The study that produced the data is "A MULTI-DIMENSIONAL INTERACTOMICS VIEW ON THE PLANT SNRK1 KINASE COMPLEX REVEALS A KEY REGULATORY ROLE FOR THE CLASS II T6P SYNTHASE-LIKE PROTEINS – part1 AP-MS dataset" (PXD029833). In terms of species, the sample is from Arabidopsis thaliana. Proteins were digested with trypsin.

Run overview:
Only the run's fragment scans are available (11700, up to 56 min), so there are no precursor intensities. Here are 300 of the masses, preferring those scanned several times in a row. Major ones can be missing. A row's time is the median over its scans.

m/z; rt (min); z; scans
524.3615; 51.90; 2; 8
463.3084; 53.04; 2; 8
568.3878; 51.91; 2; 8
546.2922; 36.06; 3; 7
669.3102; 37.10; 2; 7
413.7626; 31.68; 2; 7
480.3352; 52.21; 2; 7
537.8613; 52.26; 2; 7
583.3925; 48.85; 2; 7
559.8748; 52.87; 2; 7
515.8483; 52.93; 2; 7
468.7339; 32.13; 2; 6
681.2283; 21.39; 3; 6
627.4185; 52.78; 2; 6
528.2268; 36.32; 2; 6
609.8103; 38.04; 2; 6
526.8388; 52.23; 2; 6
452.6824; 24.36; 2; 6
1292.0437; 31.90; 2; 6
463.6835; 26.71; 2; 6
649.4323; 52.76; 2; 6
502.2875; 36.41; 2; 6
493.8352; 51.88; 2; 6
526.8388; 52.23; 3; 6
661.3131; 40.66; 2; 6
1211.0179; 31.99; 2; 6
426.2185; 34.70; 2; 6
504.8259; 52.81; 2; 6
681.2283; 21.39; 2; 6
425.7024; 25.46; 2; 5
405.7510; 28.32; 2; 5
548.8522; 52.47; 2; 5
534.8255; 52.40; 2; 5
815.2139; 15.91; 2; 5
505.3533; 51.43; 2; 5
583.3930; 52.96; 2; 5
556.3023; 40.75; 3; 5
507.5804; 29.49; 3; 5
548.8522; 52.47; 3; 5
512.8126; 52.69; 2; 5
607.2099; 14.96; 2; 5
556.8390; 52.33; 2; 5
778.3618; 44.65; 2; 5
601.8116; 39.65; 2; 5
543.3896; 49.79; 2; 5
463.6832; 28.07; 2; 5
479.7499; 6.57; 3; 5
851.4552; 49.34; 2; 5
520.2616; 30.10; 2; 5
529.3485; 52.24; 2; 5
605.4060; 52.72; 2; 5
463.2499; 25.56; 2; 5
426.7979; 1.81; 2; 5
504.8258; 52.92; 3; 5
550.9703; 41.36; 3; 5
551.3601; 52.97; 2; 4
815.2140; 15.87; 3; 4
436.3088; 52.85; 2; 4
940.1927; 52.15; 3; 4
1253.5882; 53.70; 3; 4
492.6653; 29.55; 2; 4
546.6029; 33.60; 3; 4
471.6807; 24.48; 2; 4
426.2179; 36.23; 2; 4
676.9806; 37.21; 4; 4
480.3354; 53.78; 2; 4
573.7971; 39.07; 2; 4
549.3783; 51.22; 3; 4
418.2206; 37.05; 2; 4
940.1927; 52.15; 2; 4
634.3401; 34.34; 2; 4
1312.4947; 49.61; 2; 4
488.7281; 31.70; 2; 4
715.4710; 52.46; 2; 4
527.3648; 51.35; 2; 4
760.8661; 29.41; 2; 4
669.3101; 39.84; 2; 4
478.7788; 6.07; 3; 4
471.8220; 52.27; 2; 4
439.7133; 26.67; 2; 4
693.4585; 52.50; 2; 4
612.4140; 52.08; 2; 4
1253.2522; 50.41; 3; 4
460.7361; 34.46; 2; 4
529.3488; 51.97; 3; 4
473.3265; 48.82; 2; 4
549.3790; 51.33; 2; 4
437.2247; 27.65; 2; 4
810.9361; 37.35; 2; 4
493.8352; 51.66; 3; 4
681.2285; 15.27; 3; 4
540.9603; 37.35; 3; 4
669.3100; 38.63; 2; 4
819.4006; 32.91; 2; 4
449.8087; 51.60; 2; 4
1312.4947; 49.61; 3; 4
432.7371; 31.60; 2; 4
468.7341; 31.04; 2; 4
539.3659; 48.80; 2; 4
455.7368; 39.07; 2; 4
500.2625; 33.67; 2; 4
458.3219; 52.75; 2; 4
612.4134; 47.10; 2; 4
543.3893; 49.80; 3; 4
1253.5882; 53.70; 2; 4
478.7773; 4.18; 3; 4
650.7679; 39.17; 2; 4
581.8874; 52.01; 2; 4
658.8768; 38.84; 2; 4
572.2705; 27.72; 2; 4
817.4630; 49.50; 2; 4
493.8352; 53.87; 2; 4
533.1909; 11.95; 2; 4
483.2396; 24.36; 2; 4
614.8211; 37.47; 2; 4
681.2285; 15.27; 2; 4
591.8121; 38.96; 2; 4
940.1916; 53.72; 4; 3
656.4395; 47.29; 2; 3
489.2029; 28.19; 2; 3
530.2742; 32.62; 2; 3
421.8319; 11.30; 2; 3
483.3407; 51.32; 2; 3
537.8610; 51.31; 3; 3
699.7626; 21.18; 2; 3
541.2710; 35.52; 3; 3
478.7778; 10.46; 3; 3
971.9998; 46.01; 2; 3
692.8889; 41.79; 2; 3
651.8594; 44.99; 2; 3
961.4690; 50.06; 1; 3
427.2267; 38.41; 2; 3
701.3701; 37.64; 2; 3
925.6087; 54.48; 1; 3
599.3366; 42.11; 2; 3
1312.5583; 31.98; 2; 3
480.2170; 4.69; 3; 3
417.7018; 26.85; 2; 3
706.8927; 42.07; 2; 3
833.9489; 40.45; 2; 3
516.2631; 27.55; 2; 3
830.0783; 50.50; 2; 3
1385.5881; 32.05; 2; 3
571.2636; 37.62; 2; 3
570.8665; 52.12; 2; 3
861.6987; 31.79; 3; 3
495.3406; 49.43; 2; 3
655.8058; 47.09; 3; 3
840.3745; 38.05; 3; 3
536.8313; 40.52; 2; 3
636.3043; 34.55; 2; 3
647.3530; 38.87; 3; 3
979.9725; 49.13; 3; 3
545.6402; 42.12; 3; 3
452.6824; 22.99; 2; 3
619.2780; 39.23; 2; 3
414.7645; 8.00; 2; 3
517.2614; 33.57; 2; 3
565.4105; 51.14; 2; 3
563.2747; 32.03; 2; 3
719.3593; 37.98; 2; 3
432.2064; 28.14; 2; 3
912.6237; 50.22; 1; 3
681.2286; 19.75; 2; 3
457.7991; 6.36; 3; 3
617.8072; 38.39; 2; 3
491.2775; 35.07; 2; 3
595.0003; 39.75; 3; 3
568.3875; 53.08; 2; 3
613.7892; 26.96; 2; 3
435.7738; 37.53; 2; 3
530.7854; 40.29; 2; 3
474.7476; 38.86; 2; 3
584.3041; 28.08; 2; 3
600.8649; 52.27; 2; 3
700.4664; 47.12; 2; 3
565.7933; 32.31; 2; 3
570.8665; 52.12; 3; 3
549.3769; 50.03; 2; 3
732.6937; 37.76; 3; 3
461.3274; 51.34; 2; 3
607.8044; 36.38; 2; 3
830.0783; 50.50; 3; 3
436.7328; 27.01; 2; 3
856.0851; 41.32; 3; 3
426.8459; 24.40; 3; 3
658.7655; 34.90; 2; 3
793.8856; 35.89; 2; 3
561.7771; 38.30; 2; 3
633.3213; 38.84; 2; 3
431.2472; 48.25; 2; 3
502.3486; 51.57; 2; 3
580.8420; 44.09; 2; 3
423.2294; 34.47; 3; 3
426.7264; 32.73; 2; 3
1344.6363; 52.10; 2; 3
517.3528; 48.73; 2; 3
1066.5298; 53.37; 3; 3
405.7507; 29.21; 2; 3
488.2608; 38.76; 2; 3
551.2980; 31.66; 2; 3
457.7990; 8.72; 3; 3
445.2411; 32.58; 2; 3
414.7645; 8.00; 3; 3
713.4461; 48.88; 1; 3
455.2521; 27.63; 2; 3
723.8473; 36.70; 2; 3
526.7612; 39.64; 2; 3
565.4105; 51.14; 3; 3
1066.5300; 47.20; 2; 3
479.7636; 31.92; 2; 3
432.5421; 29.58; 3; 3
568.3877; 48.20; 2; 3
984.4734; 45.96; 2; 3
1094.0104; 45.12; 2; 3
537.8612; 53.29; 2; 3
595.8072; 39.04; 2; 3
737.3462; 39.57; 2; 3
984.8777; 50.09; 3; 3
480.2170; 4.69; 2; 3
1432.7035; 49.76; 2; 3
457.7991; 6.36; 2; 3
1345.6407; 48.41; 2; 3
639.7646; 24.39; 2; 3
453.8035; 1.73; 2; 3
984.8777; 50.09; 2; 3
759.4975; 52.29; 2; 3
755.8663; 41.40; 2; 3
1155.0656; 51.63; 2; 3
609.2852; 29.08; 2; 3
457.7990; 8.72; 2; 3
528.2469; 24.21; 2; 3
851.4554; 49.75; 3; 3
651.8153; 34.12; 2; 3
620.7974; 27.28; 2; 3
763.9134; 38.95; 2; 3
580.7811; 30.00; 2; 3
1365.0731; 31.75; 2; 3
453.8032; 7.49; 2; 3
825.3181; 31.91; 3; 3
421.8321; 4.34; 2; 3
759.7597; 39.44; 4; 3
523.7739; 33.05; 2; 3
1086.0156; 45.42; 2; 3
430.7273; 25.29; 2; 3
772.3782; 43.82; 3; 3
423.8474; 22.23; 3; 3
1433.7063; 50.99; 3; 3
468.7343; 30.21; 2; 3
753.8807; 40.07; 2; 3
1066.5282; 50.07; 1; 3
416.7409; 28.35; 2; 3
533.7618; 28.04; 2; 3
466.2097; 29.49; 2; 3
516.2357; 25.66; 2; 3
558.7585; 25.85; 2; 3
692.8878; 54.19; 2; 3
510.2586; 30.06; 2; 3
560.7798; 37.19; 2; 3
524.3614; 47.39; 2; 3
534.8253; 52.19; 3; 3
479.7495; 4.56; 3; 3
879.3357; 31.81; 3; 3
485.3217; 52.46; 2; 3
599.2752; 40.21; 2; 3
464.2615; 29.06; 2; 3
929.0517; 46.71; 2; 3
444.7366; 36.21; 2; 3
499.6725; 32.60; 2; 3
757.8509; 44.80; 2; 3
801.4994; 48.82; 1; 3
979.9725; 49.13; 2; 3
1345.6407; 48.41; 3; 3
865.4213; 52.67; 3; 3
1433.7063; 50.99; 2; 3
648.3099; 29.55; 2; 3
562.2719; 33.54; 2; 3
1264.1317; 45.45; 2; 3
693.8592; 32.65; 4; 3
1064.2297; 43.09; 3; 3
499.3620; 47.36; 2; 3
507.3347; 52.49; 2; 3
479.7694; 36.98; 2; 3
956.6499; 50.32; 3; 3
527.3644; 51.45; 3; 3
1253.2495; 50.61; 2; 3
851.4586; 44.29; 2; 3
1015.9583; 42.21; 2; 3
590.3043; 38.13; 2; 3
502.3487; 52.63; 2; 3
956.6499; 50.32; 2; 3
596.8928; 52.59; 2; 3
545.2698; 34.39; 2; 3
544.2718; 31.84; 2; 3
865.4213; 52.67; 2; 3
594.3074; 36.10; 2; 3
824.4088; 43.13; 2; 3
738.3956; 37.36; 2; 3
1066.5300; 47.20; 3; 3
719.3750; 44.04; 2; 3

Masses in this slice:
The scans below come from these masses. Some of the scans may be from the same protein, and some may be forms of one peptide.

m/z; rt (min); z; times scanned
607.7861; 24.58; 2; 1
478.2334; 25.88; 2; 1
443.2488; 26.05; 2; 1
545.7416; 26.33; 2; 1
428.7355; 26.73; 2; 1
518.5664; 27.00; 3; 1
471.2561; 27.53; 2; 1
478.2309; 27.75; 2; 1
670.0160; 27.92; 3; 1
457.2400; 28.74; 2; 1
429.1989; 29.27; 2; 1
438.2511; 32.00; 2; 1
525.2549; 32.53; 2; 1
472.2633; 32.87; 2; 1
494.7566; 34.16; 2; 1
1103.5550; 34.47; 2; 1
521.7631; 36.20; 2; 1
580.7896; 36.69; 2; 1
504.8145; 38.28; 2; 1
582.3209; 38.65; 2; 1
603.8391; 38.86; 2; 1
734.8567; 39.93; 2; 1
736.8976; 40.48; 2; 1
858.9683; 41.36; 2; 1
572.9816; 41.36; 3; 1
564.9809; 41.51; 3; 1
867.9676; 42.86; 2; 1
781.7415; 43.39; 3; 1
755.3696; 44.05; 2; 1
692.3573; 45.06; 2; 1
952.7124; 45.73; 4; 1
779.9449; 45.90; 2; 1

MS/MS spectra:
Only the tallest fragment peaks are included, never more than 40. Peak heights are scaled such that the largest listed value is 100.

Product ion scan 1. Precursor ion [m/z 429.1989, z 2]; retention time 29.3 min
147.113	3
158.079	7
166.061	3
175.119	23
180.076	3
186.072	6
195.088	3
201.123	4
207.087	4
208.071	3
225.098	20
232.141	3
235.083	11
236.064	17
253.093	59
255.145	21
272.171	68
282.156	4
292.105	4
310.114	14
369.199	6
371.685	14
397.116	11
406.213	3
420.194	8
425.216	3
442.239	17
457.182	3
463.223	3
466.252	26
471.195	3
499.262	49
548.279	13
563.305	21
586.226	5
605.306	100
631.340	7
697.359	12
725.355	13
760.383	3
Labelled peaks:
175.119 → y1
272.171 → y2
548.279 → y4
605.306 → y5
371.685 → y6++
253.093 → b2
310.114 → b3
457.182 → b4
586.226 → b5
255.145 → y2-NH3
235.083 → b2-H2O
292.105 → b3-H2O
225.098 → a2
420.194 → precursor-H2O++
195.088 → internal HG
471.195 → internal HGFE
Likeliest peptide: DHGFEPR
Chance of being right: 99%
Other candidates: nothing close

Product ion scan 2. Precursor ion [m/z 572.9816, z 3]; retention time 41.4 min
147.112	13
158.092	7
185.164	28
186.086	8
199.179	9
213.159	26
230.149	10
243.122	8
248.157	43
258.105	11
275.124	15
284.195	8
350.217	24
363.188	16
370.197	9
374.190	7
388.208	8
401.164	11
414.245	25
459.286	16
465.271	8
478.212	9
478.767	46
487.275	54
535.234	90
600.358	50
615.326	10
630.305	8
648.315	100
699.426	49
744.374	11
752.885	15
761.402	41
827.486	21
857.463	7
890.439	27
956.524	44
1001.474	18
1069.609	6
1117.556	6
Labelled peaks:
147.112 → y1
248.157 → y2
363.188 → y3
478.212 → y4
535.234 → y5
648.315 → y6
761.402 → y7
890.439 → y8
1117.556 → y10
752.885 → y13++
213.159 → b2
350.217 → b3
487.275 → b4
600.358 → b5
699.426 → b6
827.486 → b7
414.245 → b7++
956.524 → b8
478.767 → b8++
1069.609 → b9
230.149 → y2-H2O
630.305 → y6-H2O
744.374 → y7-NH3
1001.474 → y9-NH3
185.164 → a2
258.105 → internal QE
275.124 → internal HH
284.195 → internal LLG
374.190 → internal VHH
388.208 → internal HHI
401.164 → internal LGDD
Likeliest peptide: IVHHIVQELLGDDTK
Chance of being right: 99%
Other candidates: nothing close

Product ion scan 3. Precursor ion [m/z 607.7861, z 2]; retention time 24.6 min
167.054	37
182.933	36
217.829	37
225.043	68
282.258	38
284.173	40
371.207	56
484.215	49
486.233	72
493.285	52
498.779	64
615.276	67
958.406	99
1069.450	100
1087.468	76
Labelled peaks:
284.173 → y2
371.207 → y3
486.233 → y4
615.276 → y5
958.406 → y8
1069.450 → y9-NH3
Likeliest peptide: KQEDVEDSHK
Chance of being right: 99%
Other candidates: nothing close

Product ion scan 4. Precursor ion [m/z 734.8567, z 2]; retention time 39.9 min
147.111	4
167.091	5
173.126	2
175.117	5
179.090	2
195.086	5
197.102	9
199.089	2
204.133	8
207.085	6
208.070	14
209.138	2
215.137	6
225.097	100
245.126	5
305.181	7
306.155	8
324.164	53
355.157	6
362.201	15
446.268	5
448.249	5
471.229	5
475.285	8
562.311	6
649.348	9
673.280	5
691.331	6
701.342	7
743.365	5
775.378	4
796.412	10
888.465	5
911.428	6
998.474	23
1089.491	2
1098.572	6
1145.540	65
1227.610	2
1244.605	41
Labelled peaks:
147.111 → y1
204.133 → y2
305.181 → y3
362.201 → y4
475.285 → y5
562.311 → y6
649.348 → y7
796.412 → y8
998.474 → y10
1145.540 → y11
1244.605 → y12
691.331 → y13++
225.097 → b2
324.164 → b3
471.229 → b4
673.280 → b6
207.085 → b2-H2O
306.155 → b3-H2O
1089.491 → b10-H2O
197.102 → a2
Likeliest peptide: SHVFSDFSSLGTGK
Chance of being right: 99%
Other candidates: nothing close

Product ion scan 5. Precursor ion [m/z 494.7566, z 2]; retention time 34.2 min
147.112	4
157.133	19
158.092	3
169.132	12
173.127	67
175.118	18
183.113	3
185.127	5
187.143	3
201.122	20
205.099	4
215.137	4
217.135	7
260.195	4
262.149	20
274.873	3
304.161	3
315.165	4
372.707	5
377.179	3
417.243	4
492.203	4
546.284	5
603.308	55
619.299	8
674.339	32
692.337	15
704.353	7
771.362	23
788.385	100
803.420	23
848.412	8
Labelled peaks:
175.118 → y1
304.161 → y2
417.243 → y3
546.284 → y4
603.308 → y5
674.339 → y6
788.385 → y7
201.122 → b2
315.165 → b3
158.092 → y1-NH3
771.362 → y7-NH3
183.113 → b2-H2O
173.127 → a2
Likeliest peptide: SLNAGELER
Chance of being right: 99%
Other candidates: nothing close

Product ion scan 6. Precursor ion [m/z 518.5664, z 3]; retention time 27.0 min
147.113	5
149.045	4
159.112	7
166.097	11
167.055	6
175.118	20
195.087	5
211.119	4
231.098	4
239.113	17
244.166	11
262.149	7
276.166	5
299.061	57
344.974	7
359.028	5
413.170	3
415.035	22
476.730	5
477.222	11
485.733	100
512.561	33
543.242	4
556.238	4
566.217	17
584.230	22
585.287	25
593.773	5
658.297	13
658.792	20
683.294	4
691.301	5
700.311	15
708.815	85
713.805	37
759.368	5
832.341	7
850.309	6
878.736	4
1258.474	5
Labelled peaks:
175.118 → y1
262.149 → y2
585.287 → y4
700.311 → y5
485.733 → y7++
543.242 → y8++
593.773 → y9++
658.297 → y10++
708.815 → y11++
239.113 → b2
584.230 → b5
683.294 → y5-NH3
476.730 → y7-H2O++
477.222 → y7-NH3++
566.217 → b5-H2O
211.119 → a2
556.238 → a5
512.561 → precursor-H2O+++
231.098 → internal TE
658.792 → y10++ isotope
Likeliest peptide: HTETDNRDWHSR
Chance of being right: 99%
Other candidates: nothing close

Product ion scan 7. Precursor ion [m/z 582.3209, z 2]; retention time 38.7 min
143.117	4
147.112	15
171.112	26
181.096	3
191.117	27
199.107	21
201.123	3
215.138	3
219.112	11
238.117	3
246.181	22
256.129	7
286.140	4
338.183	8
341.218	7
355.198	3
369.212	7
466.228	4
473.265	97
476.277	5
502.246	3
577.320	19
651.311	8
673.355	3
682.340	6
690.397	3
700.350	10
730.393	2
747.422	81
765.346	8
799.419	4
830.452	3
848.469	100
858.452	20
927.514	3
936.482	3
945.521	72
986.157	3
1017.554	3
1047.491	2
Labelled peaks: -
Likeliest peptide: unassigned

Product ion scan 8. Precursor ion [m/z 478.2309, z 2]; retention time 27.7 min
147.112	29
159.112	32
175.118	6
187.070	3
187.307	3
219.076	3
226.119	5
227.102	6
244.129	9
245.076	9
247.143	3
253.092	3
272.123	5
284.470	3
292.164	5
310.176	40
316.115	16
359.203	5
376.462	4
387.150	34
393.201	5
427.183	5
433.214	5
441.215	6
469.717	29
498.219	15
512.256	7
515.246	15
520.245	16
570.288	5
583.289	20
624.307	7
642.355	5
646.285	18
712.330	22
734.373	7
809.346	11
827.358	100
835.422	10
Labelled peaks:
147.112 → y1
310.176 → y2
441.215 → y3
512.256 → y4
583.289 → y5
712.330 → y6
827.358 → y7
244.129 → b2
515.246 → b5
646.285 → b6
809.346 → b7
292.164 → y2-H2O
226.119 → b2-H2O
227.102 → b2-NH3
427.183 → b4-NH3
498.219 → b5-NH3
469.717 → precursor-NH3++
245.076 → internal DE
272.123 → internal EAA
316.115 → internal DEA
387.150 → internal DEAA
Likeliest peptide: KDEAAMYK
Chance of being right: 99%
Other candidates: nothing close

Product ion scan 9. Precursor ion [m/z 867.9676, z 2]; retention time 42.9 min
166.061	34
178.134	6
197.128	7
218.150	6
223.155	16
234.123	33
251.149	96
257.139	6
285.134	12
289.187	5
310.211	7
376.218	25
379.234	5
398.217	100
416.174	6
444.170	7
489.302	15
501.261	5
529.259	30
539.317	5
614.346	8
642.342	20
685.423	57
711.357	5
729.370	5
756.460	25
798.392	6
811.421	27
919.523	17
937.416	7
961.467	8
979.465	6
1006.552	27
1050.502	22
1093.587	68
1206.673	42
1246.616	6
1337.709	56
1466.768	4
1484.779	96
Labelled peaks:
218.150 → y2
289.187 → y3
376.218 → y4
489.302 → y5
685.423 → y7
756.460 → y8
919.523 → y9
1006.552 → y10
1093.587 → y11
1206.673 → y12
1337.709 → y13
1484.779 → y14
811.421 → y15++
251.149 → b2
398.217 → b3
529.259 → b4
642.342 → b5
729.370 → b6
979.465 → b8
1050.502 → b9
1246.616 → b11
1466.768 → y14-H2O
711.357 → b6-H2O
798.392 → b7-H2O
223.155 → a2
501.261 → a4
614.346 → a5
197.128 → internal PV
257.139 → internal HF-CO
285.134 → internal HF
310.211 → internal PVI
416.174 → internal HFM
539.317 → internal PVISAA
Likeliest peptide: IHFMLSSYAPVISAAK
Chance of being right: 99%
Other candidates: nothing close

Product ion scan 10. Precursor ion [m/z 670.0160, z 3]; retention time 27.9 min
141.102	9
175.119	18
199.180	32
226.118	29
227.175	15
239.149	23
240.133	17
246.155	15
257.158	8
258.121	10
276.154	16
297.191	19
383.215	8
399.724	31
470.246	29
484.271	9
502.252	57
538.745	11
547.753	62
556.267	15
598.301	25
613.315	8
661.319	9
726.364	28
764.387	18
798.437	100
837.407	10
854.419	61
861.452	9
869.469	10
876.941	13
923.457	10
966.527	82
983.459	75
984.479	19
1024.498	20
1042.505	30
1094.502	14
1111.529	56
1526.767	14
Labelled peaks:
276.154 → y2
502.252 → y4
798.437 → y7
399.724 → y7++
869.469 → y8
966.527 → y9
1526.767 → y15
257.158 → b2
1042.505 → b10
613.315 → y5-NH3
239.149 → b2-H2O
240.133 → b2-NH3
837.407 → b8-NH3
923.457 → b9-H2O
1024.498 → b10-H2O
226.118 → internal QP
297.191 → internal PAK
Likeliest peptide: KQPQPTSSSTPAPAKPEEK
Chance of being right: 90%
Other candidates: nothing close
Further peaks fit a co-eluting peptide: LLQEQQQSHAR, 2+, precursor 669.35. Ions: y1 175.119, b2 227.175, y2 246.155, y3 383.215, y4 470.246, y5 598.301, y6 726.364, y7 854.419, y8 983.459, y9 1111.529

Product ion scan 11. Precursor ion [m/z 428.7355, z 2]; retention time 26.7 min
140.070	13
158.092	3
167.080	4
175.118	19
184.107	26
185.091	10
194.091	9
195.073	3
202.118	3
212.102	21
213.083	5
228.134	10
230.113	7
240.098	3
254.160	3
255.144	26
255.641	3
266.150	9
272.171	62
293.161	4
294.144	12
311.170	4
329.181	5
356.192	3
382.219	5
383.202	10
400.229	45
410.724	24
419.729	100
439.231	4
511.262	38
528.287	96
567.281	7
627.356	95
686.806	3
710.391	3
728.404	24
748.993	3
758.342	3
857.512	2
Labelled peaks:
175.118 → y1
272.171 → y2
400.229 → y3
528.287 → y4
627.356 → y5
728.404 → y6
230.113 → b2
329.181 → b3
158.092 → y1-NH3
254.160 → y2-H2O
255.144 → y2-NH3
382.219 → y3-H2O
383.202 → y3-NH3
511.262 → y4-NH3
710.391 → y6-H2O
356.192 → y6-NH3++
212.102 → b2-H2O
213.083 → b2-NH3
311.170 → b3-H2O
439.231 → b4-H2O
567.281 → b5-H2O
202.118 → a2
419.729 → precursor-H2O++
228.134 → internal VQ
Likeliest peptide: QTVQQPR
Chance of being right: 99%
Other candidates: nothing close

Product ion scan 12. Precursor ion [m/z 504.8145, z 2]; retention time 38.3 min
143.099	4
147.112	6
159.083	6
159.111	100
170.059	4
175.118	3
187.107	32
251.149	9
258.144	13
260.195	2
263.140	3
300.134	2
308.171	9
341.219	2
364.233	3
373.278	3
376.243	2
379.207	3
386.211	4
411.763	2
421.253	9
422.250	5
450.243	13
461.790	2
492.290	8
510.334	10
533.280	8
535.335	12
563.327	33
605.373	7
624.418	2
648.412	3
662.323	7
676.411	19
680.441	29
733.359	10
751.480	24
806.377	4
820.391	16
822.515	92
Labelled peaks:
147.112 → y1
260.195 → y2
373.278 → y3
510.334 → y4
680.441 → y6
751.480 → y7
376.243 → y7++
822.515 → y8
411.763 → y8++
187.107 → b2
258.144 → b3
159.111 → a2
251.149 → internal LH
308.171 → internal GLH
364.233 → internal LHL
379.207 → internal AGLH
421.253 → internal GLHL
Likeliest peptide: SVAAGLHLIK
Chance of being right: 99%
Other candidates: nothing close

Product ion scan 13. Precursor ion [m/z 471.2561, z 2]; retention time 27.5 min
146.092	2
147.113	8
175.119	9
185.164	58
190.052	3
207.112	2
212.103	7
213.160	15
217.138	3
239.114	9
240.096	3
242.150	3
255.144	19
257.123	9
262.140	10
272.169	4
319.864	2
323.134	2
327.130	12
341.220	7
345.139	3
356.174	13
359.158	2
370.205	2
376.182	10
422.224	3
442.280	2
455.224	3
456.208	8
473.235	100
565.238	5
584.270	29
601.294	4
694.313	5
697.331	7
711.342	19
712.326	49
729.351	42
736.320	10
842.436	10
Labelled peaks:
147.113 → y1
262.140 → y2
376.182 → y3
473.235 → y4
601.294 → y5
729.351 → y6
842.436 → y7
213.160 → b2
341.220 → b3
359.158 → y3-NH3
455.224 → y4-H2O
456.208 → y4-NH3
584.270 → y5-NH3
711.342 → y6-H2O
712.326 → y6-NH3
356.174 → y6-H2O++
185.164 → a2
212.103 → internal PN
242.150 → internal IQ
257.123 → internal QQ
327.130 → internal PND
Likeliest peptide: VIQQPNDK
Chance of being right: 99%
Other candidates: nothing close

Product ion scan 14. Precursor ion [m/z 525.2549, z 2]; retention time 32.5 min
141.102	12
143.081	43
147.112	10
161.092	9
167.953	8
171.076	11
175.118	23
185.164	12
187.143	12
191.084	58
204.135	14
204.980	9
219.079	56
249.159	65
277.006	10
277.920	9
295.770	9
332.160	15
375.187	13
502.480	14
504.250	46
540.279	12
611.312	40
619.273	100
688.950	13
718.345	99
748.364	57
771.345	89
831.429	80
Labelled peaks:
175.118 → y1
504.250 → y4
619.273 → y5
718.345 → y6
831.429 → y7
219.079 → b2
332.160 → b3
191.084 → a2
Likeliest peptide: SMLVDSNQR
Chance of being right: 99%
Other candidates: nothing close

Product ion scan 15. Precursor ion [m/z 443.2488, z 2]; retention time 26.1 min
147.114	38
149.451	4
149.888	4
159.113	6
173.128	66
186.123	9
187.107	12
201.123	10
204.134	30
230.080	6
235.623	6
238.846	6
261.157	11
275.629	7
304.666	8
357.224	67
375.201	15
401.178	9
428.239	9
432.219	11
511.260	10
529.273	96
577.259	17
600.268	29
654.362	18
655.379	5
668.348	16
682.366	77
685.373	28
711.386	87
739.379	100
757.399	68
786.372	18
Labelled peaks:
147.114 → y1
204.134 → y2
261.157 → y3
375.201 → y5
432.219 → y6
529.273 → y7
685.373 → y8
201.123 → b2
357.224 → b3
682.366 → b8
739.379 → b9
186.123 → y2-H2O
187.107 → y2-NH3
668.348 → y8-NH3
173.128 → a2
711.386 → a9
Likeliest peptide: SLRPGGGGGK
Chance of being right: 99%
Other candidates: nothing close

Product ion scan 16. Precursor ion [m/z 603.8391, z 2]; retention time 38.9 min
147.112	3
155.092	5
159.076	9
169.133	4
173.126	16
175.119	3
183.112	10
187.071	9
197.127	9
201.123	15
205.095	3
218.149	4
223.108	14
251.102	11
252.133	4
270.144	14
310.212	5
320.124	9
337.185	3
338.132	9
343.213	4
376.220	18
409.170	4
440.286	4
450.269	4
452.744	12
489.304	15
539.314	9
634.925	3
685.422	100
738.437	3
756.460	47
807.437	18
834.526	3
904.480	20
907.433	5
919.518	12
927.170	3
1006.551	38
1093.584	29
Against scan 9, this peptide measures about 528.26 Da lighter. Shared peaks include that scan's y2, y4, y5, y7, y8, y9, y10 and y11.
Labelled peaks:
147.112 → y1
218.149 → y2
376.220 → y4
489.304 → y5
685.422 → y7
343.213 → y7++
756.460 → y8
919.518 → y9
1006.551 → y10
1093.584 → y11
201.123 → b2
183.112 → b2-H2O
270.144 → b3-H2O
173.126 → a2
159.076 → internal SA
169.133 → internal PV-CO
197.127 → internal PV
223.108 → internal SY-CO
251.102 → internal SY
310.212 → internal PVI
320.124 → internal SSY-H2O
338.132 → internal SSY
409.170 → internal SSYA
539.314 → internal PVISAA
Likeliest peptide: LSSYAPVISAAK
Chance of being right: 99%
Other candidates: nothing close

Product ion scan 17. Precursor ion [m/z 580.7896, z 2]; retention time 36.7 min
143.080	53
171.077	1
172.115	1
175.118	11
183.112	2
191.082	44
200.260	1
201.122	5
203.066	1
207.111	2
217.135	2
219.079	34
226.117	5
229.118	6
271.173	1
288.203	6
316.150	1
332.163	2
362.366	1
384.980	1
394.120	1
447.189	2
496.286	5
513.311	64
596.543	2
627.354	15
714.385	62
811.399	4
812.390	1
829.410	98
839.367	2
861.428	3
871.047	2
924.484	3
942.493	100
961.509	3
Labelled peaks:
175.118 → y1
288.203 → y2
513.311 → y4
627.354 → y5
714.385 → y6
829.410 → y7
942.493 → y8
219.079 → b2
332.163 → b3
447.189 → b4
271.173 → y2-NH3
496.286 → y4-NH3
811.399 → y7-H2O
812.390 → y7-NH3
924.484 → y8-H2O
191.082 → a2
201.122 → internal LD-CO
203.066 → internal DS
226.117 → internal PQ
229.118 → internal LD
316.150 → internal LDS
Likeliest peptide: SMLDSNPQLR
Chance of being right: 99%
Other candidates: nothing close

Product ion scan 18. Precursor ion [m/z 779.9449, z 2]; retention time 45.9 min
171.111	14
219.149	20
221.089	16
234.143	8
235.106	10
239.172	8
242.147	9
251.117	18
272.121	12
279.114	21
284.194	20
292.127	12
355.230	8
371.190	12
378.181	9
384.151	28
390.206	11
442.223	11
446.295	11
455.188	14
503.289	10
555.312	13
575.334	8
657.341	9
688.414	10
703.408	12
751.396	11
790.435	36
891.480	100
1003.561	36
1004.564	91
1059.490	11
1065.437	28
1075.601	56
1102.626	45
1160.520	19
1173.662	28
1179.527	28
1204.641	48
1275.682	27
Labelled peaks:
390.206 → y4
503.289 → y5
703.408 → y7
790.435 → y8
891.480 → y9
1004.564 → y10
1075.601 → y11
1204.641 → y12
1275.682 → y13
171.111 → b2
284.194 → b3
355.230 → b4
555.312 → b6
242.147 → internal GLA
272.121 → internal AEA
371.190 → internal GLAE
Likeliest peptide: IGLAEAITSSILSAGR
Chance of being right: 99%
Other candidates: nothing close

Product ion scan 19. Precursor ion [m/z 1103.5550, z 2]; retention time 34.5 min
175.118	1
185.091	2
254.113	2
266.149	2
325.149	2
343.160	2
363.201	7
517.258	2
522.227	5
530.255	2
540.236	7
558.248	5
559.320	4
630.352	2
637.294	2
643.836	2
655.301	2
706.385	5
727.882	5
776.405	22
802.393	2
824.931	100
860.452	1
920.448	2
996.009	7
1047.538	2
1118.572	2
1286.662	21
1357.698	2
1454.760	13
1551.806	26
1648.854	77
Labelled peaks:
175.118 → y1
559.320 → y5
630.352 → y6
1047.538 → y10
1118.572 → y11
1286.662 → y13
643.836 → y13++
1357.698 → y14
1454.760 → y15
727.882 → y15++
1551.806 → y16
776.405 → y16++
1648.854 → y17
824.931 → y17++
860.452 → y18++
996.009 → y21++
558.248 → b7
655.301 → b8
920.448 → b11
540.236 → b7-H2O
637.294 → b8-H2O
530.255 → a7
185.091 → internal PS
266.149 → internal APP
343.160 → internal SAPS
363.201 → internal APPP
Likeliest peptide: GSAPSSAPPPAPAASQTTAPSVTR
Chance of being right: 99%
Other candidates: nothing close

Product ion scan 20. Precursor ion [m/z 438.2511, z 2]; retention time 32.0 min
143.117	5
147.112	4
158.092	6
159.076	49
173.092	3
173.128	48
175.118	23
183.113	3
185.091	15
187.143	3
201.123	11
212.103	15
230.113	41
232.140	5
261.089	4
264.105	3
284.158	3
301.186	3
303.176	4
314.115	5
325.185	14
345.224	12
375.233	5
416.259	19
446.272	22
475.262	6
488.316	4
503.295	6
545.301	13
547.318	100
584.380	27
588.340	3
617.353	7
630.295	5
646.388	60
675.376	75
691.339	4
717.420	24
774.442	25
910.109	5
Labelled peaks:
175.118 → y1
232.140 → y2
345.224 → y3
446.272 → y4
547.318 → y5
646.388 → y6
717.420 → y7
774.442 → y8
159.076 → b2
230.113 → b3
158.092 → y1-NH3
212.103 → b3-H2O
173.128 → internal VT-CO
183.113 → internal VT-H2O
201.123 → internal VT
Likeliest peptide: TGAVTTLGR
Chance of being right: 99%
Other candidates: nothing close

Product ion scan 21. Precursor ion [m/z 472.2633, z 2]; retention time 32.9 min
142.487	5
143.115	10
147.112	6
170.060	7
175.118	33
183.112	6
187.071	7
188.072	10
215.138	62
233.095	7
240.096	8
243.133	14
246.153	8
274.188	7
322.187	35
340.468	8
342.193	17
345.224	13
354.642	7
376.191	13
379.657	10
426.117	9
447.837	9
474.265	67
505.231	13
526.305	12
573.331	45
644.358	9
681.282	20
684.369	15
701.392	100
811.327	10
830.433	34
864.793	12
Labelled peaks:
175.118 → y1
246.153 → y2
345.224 → y3
474.265 → y4
573.331 → y5
701.392 → y6
830.433 → y7
243.133 → b2
684.369 → y6-NH3
342.193 → y6-H2O++
215.138 → a2
Likeliest peptide: LEQVEVAR
Chance of being right: 99%
Other candidates: nothing close

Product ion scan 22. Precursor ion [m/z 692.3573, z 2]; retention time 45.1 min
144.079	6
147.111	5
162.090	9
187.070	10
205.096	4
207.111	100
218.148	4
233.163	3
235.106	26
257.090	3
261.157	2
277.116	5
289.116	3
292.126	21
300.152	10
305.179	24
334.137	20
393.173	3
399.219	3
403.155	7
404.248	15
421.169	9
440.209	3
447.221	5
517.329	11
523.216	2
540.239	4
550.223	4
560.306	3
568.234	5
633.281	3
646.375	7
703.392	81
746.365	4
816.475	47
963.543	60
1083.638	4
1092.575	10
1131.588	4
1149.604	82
Labelled peaks:
147.111 → y1
218.148 → y2
305.179 → y3
404.248 → y4
517.329 → y5
646.375 → y6
703.392 → y7
816.475 → y8
963.543 → y9
1092.575 → y10
1149.604 → y11
235.106 → b2
292.126 → b3
421.169 → b4
568.234 → b5
1131.588 → y11-H2O
403.155 → b4-H2O
550.223 → b5-H2O
207.111 → a2
393.173 → a4
540.239 → a5
187.070 → internal GE
205.096 → internal FG
233.163 → internal FL-CO
261.157 → internal FL
277.116 → internal EF
300.152 → internal LGE
334.137 → internal FGE
399.219 → internal GELV
447.221 → internal GEFL
Likeliest peptide: SFGEFLGELVSAK
Chance of being right: 90%
Other candidates: nothing close

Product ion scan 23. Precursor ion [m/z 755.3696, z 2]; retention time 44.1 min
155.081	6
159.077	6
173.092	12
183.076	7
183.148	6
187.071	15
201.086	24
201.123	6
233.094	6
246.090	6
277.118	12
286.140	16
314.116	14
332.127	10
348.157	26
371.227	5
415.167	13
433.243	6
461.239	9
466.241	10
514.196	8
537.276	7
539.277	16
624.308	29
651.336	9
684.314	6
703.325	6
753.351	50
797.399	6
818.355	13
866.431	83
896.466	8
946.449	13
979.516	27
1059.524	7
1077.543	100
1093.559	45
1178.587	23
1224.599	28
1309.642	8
Labelled peaks:
466.241 → y4
537.276 → y5
624.308 → y6
753.351 → y7
866.431 → y8
979.516 → y9
1093.559 → y10
1224.599 → y11
187.071 → b2
286.140 → b3
514.196 → b5-NH3
159.077 → a2
246.090 → internal MN
Likeliest peptide: GEVMNLLESAGFSR
Chance of being right: 99%
Other candidates: nothing close

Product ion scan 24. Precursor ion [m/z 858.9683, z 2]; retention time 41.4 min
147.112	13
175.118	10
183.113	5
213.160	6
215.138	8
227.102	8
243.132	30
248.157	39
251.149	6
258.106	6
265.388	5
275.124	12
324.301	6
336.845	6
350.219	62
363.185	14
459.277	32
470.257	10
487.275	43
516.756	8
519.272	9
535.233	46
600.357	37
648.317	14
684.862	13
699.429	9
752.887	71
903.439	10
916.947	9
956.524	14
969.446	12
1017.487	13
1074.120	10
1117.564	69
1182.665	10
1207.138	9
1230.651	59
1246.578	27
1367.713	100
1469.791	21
Same neutral mass as scan 2, at another charge and at about the same time. The peaks in common include that scan's b8, y1, y2, y3, y5, y6, y10 and y13++.
Labelled peaks:
147.112 → y1
248.157 → y2
363.185 → y3
535.233 → y5
648.317 → y6
1117.564 → y10
1230.651 → y11
1367.713 → y12
752.887 → y13++
213.160 → b2
350.219 → b3
487.275 → b4
600.357 → b5
699.429 → b6
956.524 → b8
470.257 → b8-NH3++
459.277 → a4
215.138 → internal EL-CO
243.132 → internal EL
251.149 → internal HI
258.106 → internal QE
275.124 → internal HH
Likeliest peptide: IVHHIVQELLGDDTK
Chance of being right: 99%
Other candidates: nothing close

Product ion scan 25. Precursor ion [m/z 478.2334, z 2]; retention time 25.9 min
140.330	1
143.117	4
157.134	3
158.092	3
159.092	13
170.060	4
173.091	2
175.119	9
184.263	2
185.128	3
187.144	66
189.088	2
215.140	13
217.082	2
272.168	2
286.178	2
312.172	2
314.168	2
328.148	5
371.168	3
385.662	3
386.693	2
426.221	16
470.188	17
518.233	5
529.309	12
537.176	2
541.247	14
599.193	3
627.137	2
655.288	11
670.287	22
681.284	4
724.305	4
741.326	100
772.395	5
Labelled peaks:
175.119 → y1
312.172 → y2
426.221 → y3
541.247 → y4
670.287 → y5
741.326 → y6
371.168 → y6++
215.140 → b2
286.178 → b3
158.092 → y1-NH3
724.305 → y6-NH3
187.144 → a2
157.134 → internal LA-CO
185.128 → internal LA
314.168 → internal LAE
Likeliest peptide: TLAEDNHR
Chance of being right: 99%
Other candidates: nothing close

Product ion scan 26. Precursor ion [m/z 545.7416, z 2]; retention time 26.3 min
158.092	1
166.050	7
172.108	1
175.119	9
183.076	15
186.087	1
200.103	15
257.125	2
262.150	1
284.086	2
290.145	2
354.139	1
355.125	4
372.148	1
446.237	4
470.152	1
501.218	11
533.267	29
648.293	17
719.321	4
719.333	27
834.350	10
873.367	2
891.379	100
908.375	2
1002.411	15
Labelled peaks:
175.119 → y1
290.145 → y2
446.237 → y4
533.267 → y5
648.293 → y6
719.333 → y7
834.350 → y8
891.379 → y9
200.103 → b2
257.125 → b3
372.148 → b4
158.092 → y1-NH3
873.367 → y9-H2O
1002.411 → y10-NH3
501.218 → y10-H2O++
183.076 → b2-NH3
354.139 → b4-H2O
355.125 → b4-NH3
172.108 → a2
186.087 → internal QG
Likeliest peptide: AQGDADSGVDR
Chance of being right: 99%
Other candidates: nothing close

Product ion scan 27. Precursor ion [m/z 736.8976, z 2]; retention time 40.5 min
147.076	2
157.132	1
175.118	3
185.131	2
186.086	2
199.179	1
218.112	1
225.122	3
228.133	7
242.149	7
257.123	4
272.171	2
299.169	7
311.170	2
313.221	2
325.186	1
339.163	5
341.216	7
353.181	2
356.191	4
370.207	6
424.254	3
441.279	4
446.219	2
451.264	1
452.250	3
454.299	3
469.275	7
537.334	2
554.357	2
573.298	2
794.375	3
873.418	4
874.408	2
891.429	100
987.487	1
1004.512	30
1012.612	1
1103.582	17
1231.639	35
Labelled peaks:
175.118 → y1
794.375 → y8
891.429 → y9
446.219 → y9++
1004.512 → y10
1103.582 → y11
1231.639 → y13
242.149 → b2
299.169 → b3
370.207 → b4
469.275 → b5
873.418 → y9-H2O
874.408 → y9-NH3
987.487 → y10-NH3
225.122 → b2-NH3
353.181 → b4-NH3
451.264 → b5-H2O
452.250 → b5-NH3
441.279 → a5
186.086 → internal QG
228.133 → internal GAV
257.123 → internal QGA
341.216 → internal GAVI
356.191 → internal QGAV
Likeliest peptide: LQGAVIPSSGSIGMR
Chance of being right: 99%
Other candidates: nothing close

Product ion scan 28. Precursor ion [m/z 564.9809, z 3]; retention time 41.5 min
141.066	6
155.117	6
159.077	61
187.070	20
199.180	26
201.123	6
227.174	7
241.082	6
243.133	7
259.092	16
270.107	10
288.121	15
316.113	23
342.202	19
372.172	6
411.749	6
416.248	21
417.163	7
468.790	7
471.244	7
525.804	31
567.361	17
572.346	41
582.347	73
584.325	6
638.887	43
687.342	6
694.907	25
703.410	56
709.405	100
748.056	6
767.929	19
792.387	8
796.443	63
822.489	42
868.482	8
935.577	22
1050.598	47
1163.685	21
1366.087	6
Labelled peaks:
416.248 → y4
572.346 → y5
709.405 → y6
822.489 → y7
411.749 → y7++
935.577 → y8
1050.598 → y9
525.804 → y9++
1163.685 → y10
582.347 → y10++
638.887 → y11++
703.410 → y12++
767.929 → y13++
796.443 → y14++
159.077 → b2
288.121 → b3
417.163 → b4
201.123 → y2-NH3
141.066 → b2-H2O
270.107 → b3-H2O
187.070 → internal GE
199.180 → internal LL-CO
227.174 → internal LL
241.082 → internal EE-H2O
243.133 → internal EL
259.092 → internal EE
316.113 → internal GEE
342.202 → internal LLD
471.244 → internal ELLD
Likeliest peptide: TGEELLDLIHRPTAK
Chance of being right: 99%
Other candidates: nothing close

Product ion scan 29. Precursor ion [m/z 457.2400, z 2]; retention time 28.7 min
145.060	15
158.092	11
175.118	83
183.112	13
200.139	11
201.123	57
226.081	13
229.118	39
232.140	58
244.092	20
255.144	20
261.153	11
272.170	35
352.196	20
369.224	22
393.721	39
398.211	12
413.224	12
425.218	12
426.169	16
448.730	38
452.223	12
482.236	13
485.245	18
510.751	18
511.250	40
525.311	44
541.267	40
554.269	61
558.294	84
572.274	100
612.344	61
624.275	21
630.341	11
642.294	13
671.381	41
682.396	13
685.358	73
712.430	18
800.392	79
Labelled peaks:
261.153 → y2
398.211 → y3
485.245 → y4
572.274 → y5
685.358 → y6
800.392 → y7
229.118 → b2
554.269 → y5-H2O
201.123 → a2
448.730 → precursor-NH3++
426.169 → internal SSHN
Likeliest peptide: LDISSHNK
Chance of being right: 99%
Other candidates: nothing close

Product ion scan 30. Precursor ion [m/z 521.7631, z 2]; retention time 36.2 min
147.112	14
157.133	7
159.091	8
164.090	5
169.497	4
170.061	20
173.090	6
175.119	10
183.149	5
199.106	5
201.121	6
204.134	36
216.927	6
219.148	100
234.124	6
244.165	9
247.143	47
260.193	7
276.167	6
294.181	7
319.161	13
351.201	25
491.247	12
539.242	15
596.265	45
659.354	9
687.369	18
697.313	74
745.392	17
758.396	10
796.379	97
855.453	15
Labelled peaks:
147.112 → y1
204.134 → y2
319.161 → y3
539.242 → y5
596.265 → y6
697.313 → y7
796.379 → y8
247.143 → b2
219.148 → a2
201.121 → internal VT
Likeliest peptide: FVVTGGYDGK
Chance of being right: 99%
Other candidates: nothing close

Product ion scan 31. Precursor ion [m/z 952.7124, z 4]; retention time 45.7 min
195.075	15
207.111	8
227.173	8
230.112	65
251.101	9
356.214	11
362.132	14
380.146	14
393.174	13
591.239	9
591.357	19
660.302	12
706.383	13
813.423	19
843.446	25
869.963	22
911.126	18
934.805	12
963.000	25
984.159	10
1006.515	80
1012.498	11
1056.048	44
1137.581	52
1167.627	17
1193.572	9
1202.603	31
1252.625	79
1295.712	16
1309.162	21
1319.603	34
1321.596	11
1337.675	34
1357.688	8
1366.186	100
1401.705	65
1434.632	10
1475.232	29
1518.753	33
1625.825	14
Labelled peaks:
591.357 → y5
706.383 → y6
843.446 → y7
1167.627 → y10
1295.712 → y11
1625.825 → y14
813.423 → y14++
869.963 → y15++
963.000 → y16++
1006.515 → y17++
1056.048 → y18++
1137.581 → y19++
1252.625 → y21++
1309.162 → y22++
1337.675 → y23++
1366.186 → y24++
911.126 → y24+++
1401.705 → y25++
934.805 → y25+++
1475.232 → y26++
1518.753 → y27++
1193.572 → y31+++
230.112 → b2
393.174 → b3
591.239 → b5-H2O
251.101 → internal YS
362.132 → internal YSE-H2O
380.146 → internal YSE
Likeliest peptide: TQYSEYSFAGGLTEYVSWLNTDKNPIHDVLGFR
Chance of being right: 99%
Other candidates: nothing close

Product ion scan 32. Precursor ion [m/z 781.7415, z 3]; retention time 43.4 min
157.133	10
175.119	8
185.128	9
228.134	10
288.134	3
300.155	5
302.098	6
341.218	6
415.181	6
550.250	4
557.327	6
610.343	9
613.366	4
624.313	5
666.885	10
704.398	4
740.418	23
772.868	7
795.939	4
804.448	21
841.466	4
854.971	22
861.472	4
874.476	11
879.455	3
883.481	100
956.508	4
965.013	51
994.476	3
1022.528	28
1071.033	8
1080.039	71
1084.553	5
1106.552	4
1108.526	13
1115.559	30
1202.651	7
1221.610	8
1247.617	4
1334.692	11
Labelled peaks:
175.119 → y1
613.366 → y5
610.343 → y10++
666.885 → y11++
740.418 → y12++
804.448 → y13++
854.971 → y14++
883.481 → y15++
965.013 → y16++
1022.528 → y17++
1080.039 → y18++
1115.559 → y19++
185.128 → b2
300.155 → b3
415.181 → b4
1202.651 → y10-NH3
795.939 → y13-NH3++
874.476 → y15-H2O++
956.508 → y16-NH3++
1071.033 → y18-H2O++
1106.552 → y19-H2O++
157.133 → a2
302.098 → internal ADD
Likeliest peptide: LADDYGTQFITTTFRPELVR
Chance of being right: 90%
Other candidates: nothing close

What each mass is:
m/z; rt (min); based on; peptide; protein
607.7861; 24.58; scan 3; KQEDVEDSHK; CDC5
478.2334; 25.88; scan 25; TLAEDNHR; Uncharacterized protein (A0A178VM25)
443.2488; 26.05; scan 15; SLRPGGGGGK; EIF(ISO)4G2
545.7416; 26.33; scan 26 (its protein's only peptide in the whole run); AQGDADSGVDR; hypothetical protein (A0A7G2EQ46) (or a close relative) (rests on one peptide)
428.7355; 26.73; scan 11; QTVQQPR; EIF(ISO)4G2
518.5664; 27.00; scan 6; HTETDNRDWHSR; EIF(ISO)4G2
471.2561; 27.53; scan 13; VIQQPNDK; Eukaryotic translation initiation factor 3 subunit M (A0A5S9Y4P9)
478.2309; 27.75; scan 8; KDEAAMYK; GYRBM (or a close relative)
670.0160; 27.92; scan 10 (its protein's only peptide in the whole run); KQPQPTSSSTPAPAKPEEK; CWC16B (rests on one peptide)
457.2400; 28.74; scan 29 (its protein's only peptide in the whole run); LDISSHNK; At1g10490 (rests on one peptide)
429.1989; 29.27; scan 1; DHGFEPR; hypothetical protein (A0A7G2FG86)
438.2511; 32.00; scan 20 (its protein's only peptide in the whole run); TGAVTTLGR; AK1 (rests on one peptide)
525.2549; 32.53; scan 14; SMLVDSNQR; MTA
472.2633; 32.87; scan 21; LEQVEVAR; SMC3
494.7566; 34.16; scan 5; SLNAGELER; EIF(ISO)4G2
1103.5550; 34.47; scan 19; GSAPSSAPPPAPAASQTTAPSVTR; DSK2B
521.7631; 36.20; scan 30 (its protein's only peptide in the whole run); FVVTGGYDGK; EXLA1 (rests on one peptide)
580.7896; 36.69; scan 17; SMLDSNPQLR; DSK2B
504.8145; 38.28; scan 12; SVAAGLHLIK; SEC8
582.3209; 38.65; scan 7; unknown; -
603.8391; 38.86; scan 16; LSSYAPVISAAK; TUBA5
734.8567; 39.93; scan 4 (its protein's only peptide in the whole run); SHVFSDFSSLGTGK; VPS53 (rests on one peptide)
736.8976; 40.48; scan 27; LQGAVIPSSGSIGMR; AT3G21215 protein (Q9ASW4)
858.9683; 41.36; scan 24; IVHHIVQELLGDDTK; EIF(ISO)4G2
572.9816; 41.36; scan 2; IVHHIVQELLGDDTK; EIF(ISO)4G2
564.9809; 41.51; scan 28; TGEELLDLIHRPTAK; MTA
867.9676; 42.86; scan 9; IHFMLSSYAPVISAAK; TUBA5
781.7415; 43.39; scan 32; LADDYGTQFITTTFRPELVR; SMC3
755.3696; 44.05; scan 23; GEVMNLLESAGFSR; SMC3
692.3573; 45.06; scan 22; SFGEFLGELVSAK; EIF(ISO)4G2
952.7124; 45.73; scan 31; TQYSEYSFAGGLTEYVSWLNTDKNPIHDVLGFR; GYRBM
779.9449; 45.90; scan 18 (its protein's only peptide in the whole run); IGLAEAITSSILSAGR; ARP9 (rests on one peptide)

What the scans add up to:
- Scans 2, 5, 6, 11, 15, 22 and 24: 6 peptides of Eukaryotic translation initiation factor isoform 4G-2 (EIF(ISO)4G2, O82233). These scans cover residues 11-20, 112-123, 320-334, 496-502, 577-585 and 680-692 of its 747 residues.
- Scans 8 and 31: 2 peptides of DNA gyrase subunit B, mitochondrial (GYRBM, Q94BZ7). These scans cover residues 306-338 and 551-558 of its 732 residues. 1 of the peptides could also come from a close relative.
- Scans 9 and 16: 2 peptides of Tubulin alpha-5 chain (TUBA5, B9DHQ0). These scans cover residues 265-280 of its 450 residues.
- Scans 14 and 28: 2 peptides of N(6)-adenosine-methyltransferase MT-A70-like (MTA, O82486). These scans cover residues 99-107 and 337-351 of its 685 residues.
- Scans 17 and 19: 2 peptides of Ubiquitin domain-containing protein DSK2b (DSK2B, Q9SII8). These scans cover residues 89-112 and 419-428 of its 551 residues.
- Scans 21, 23 and 32: 3 peptides of Structural maintenance of chromosomes protein 3 (SMC3, Q56YN8). These scans cover residues 119-132, 239-246 and 1148-1167 of its 1204 residues.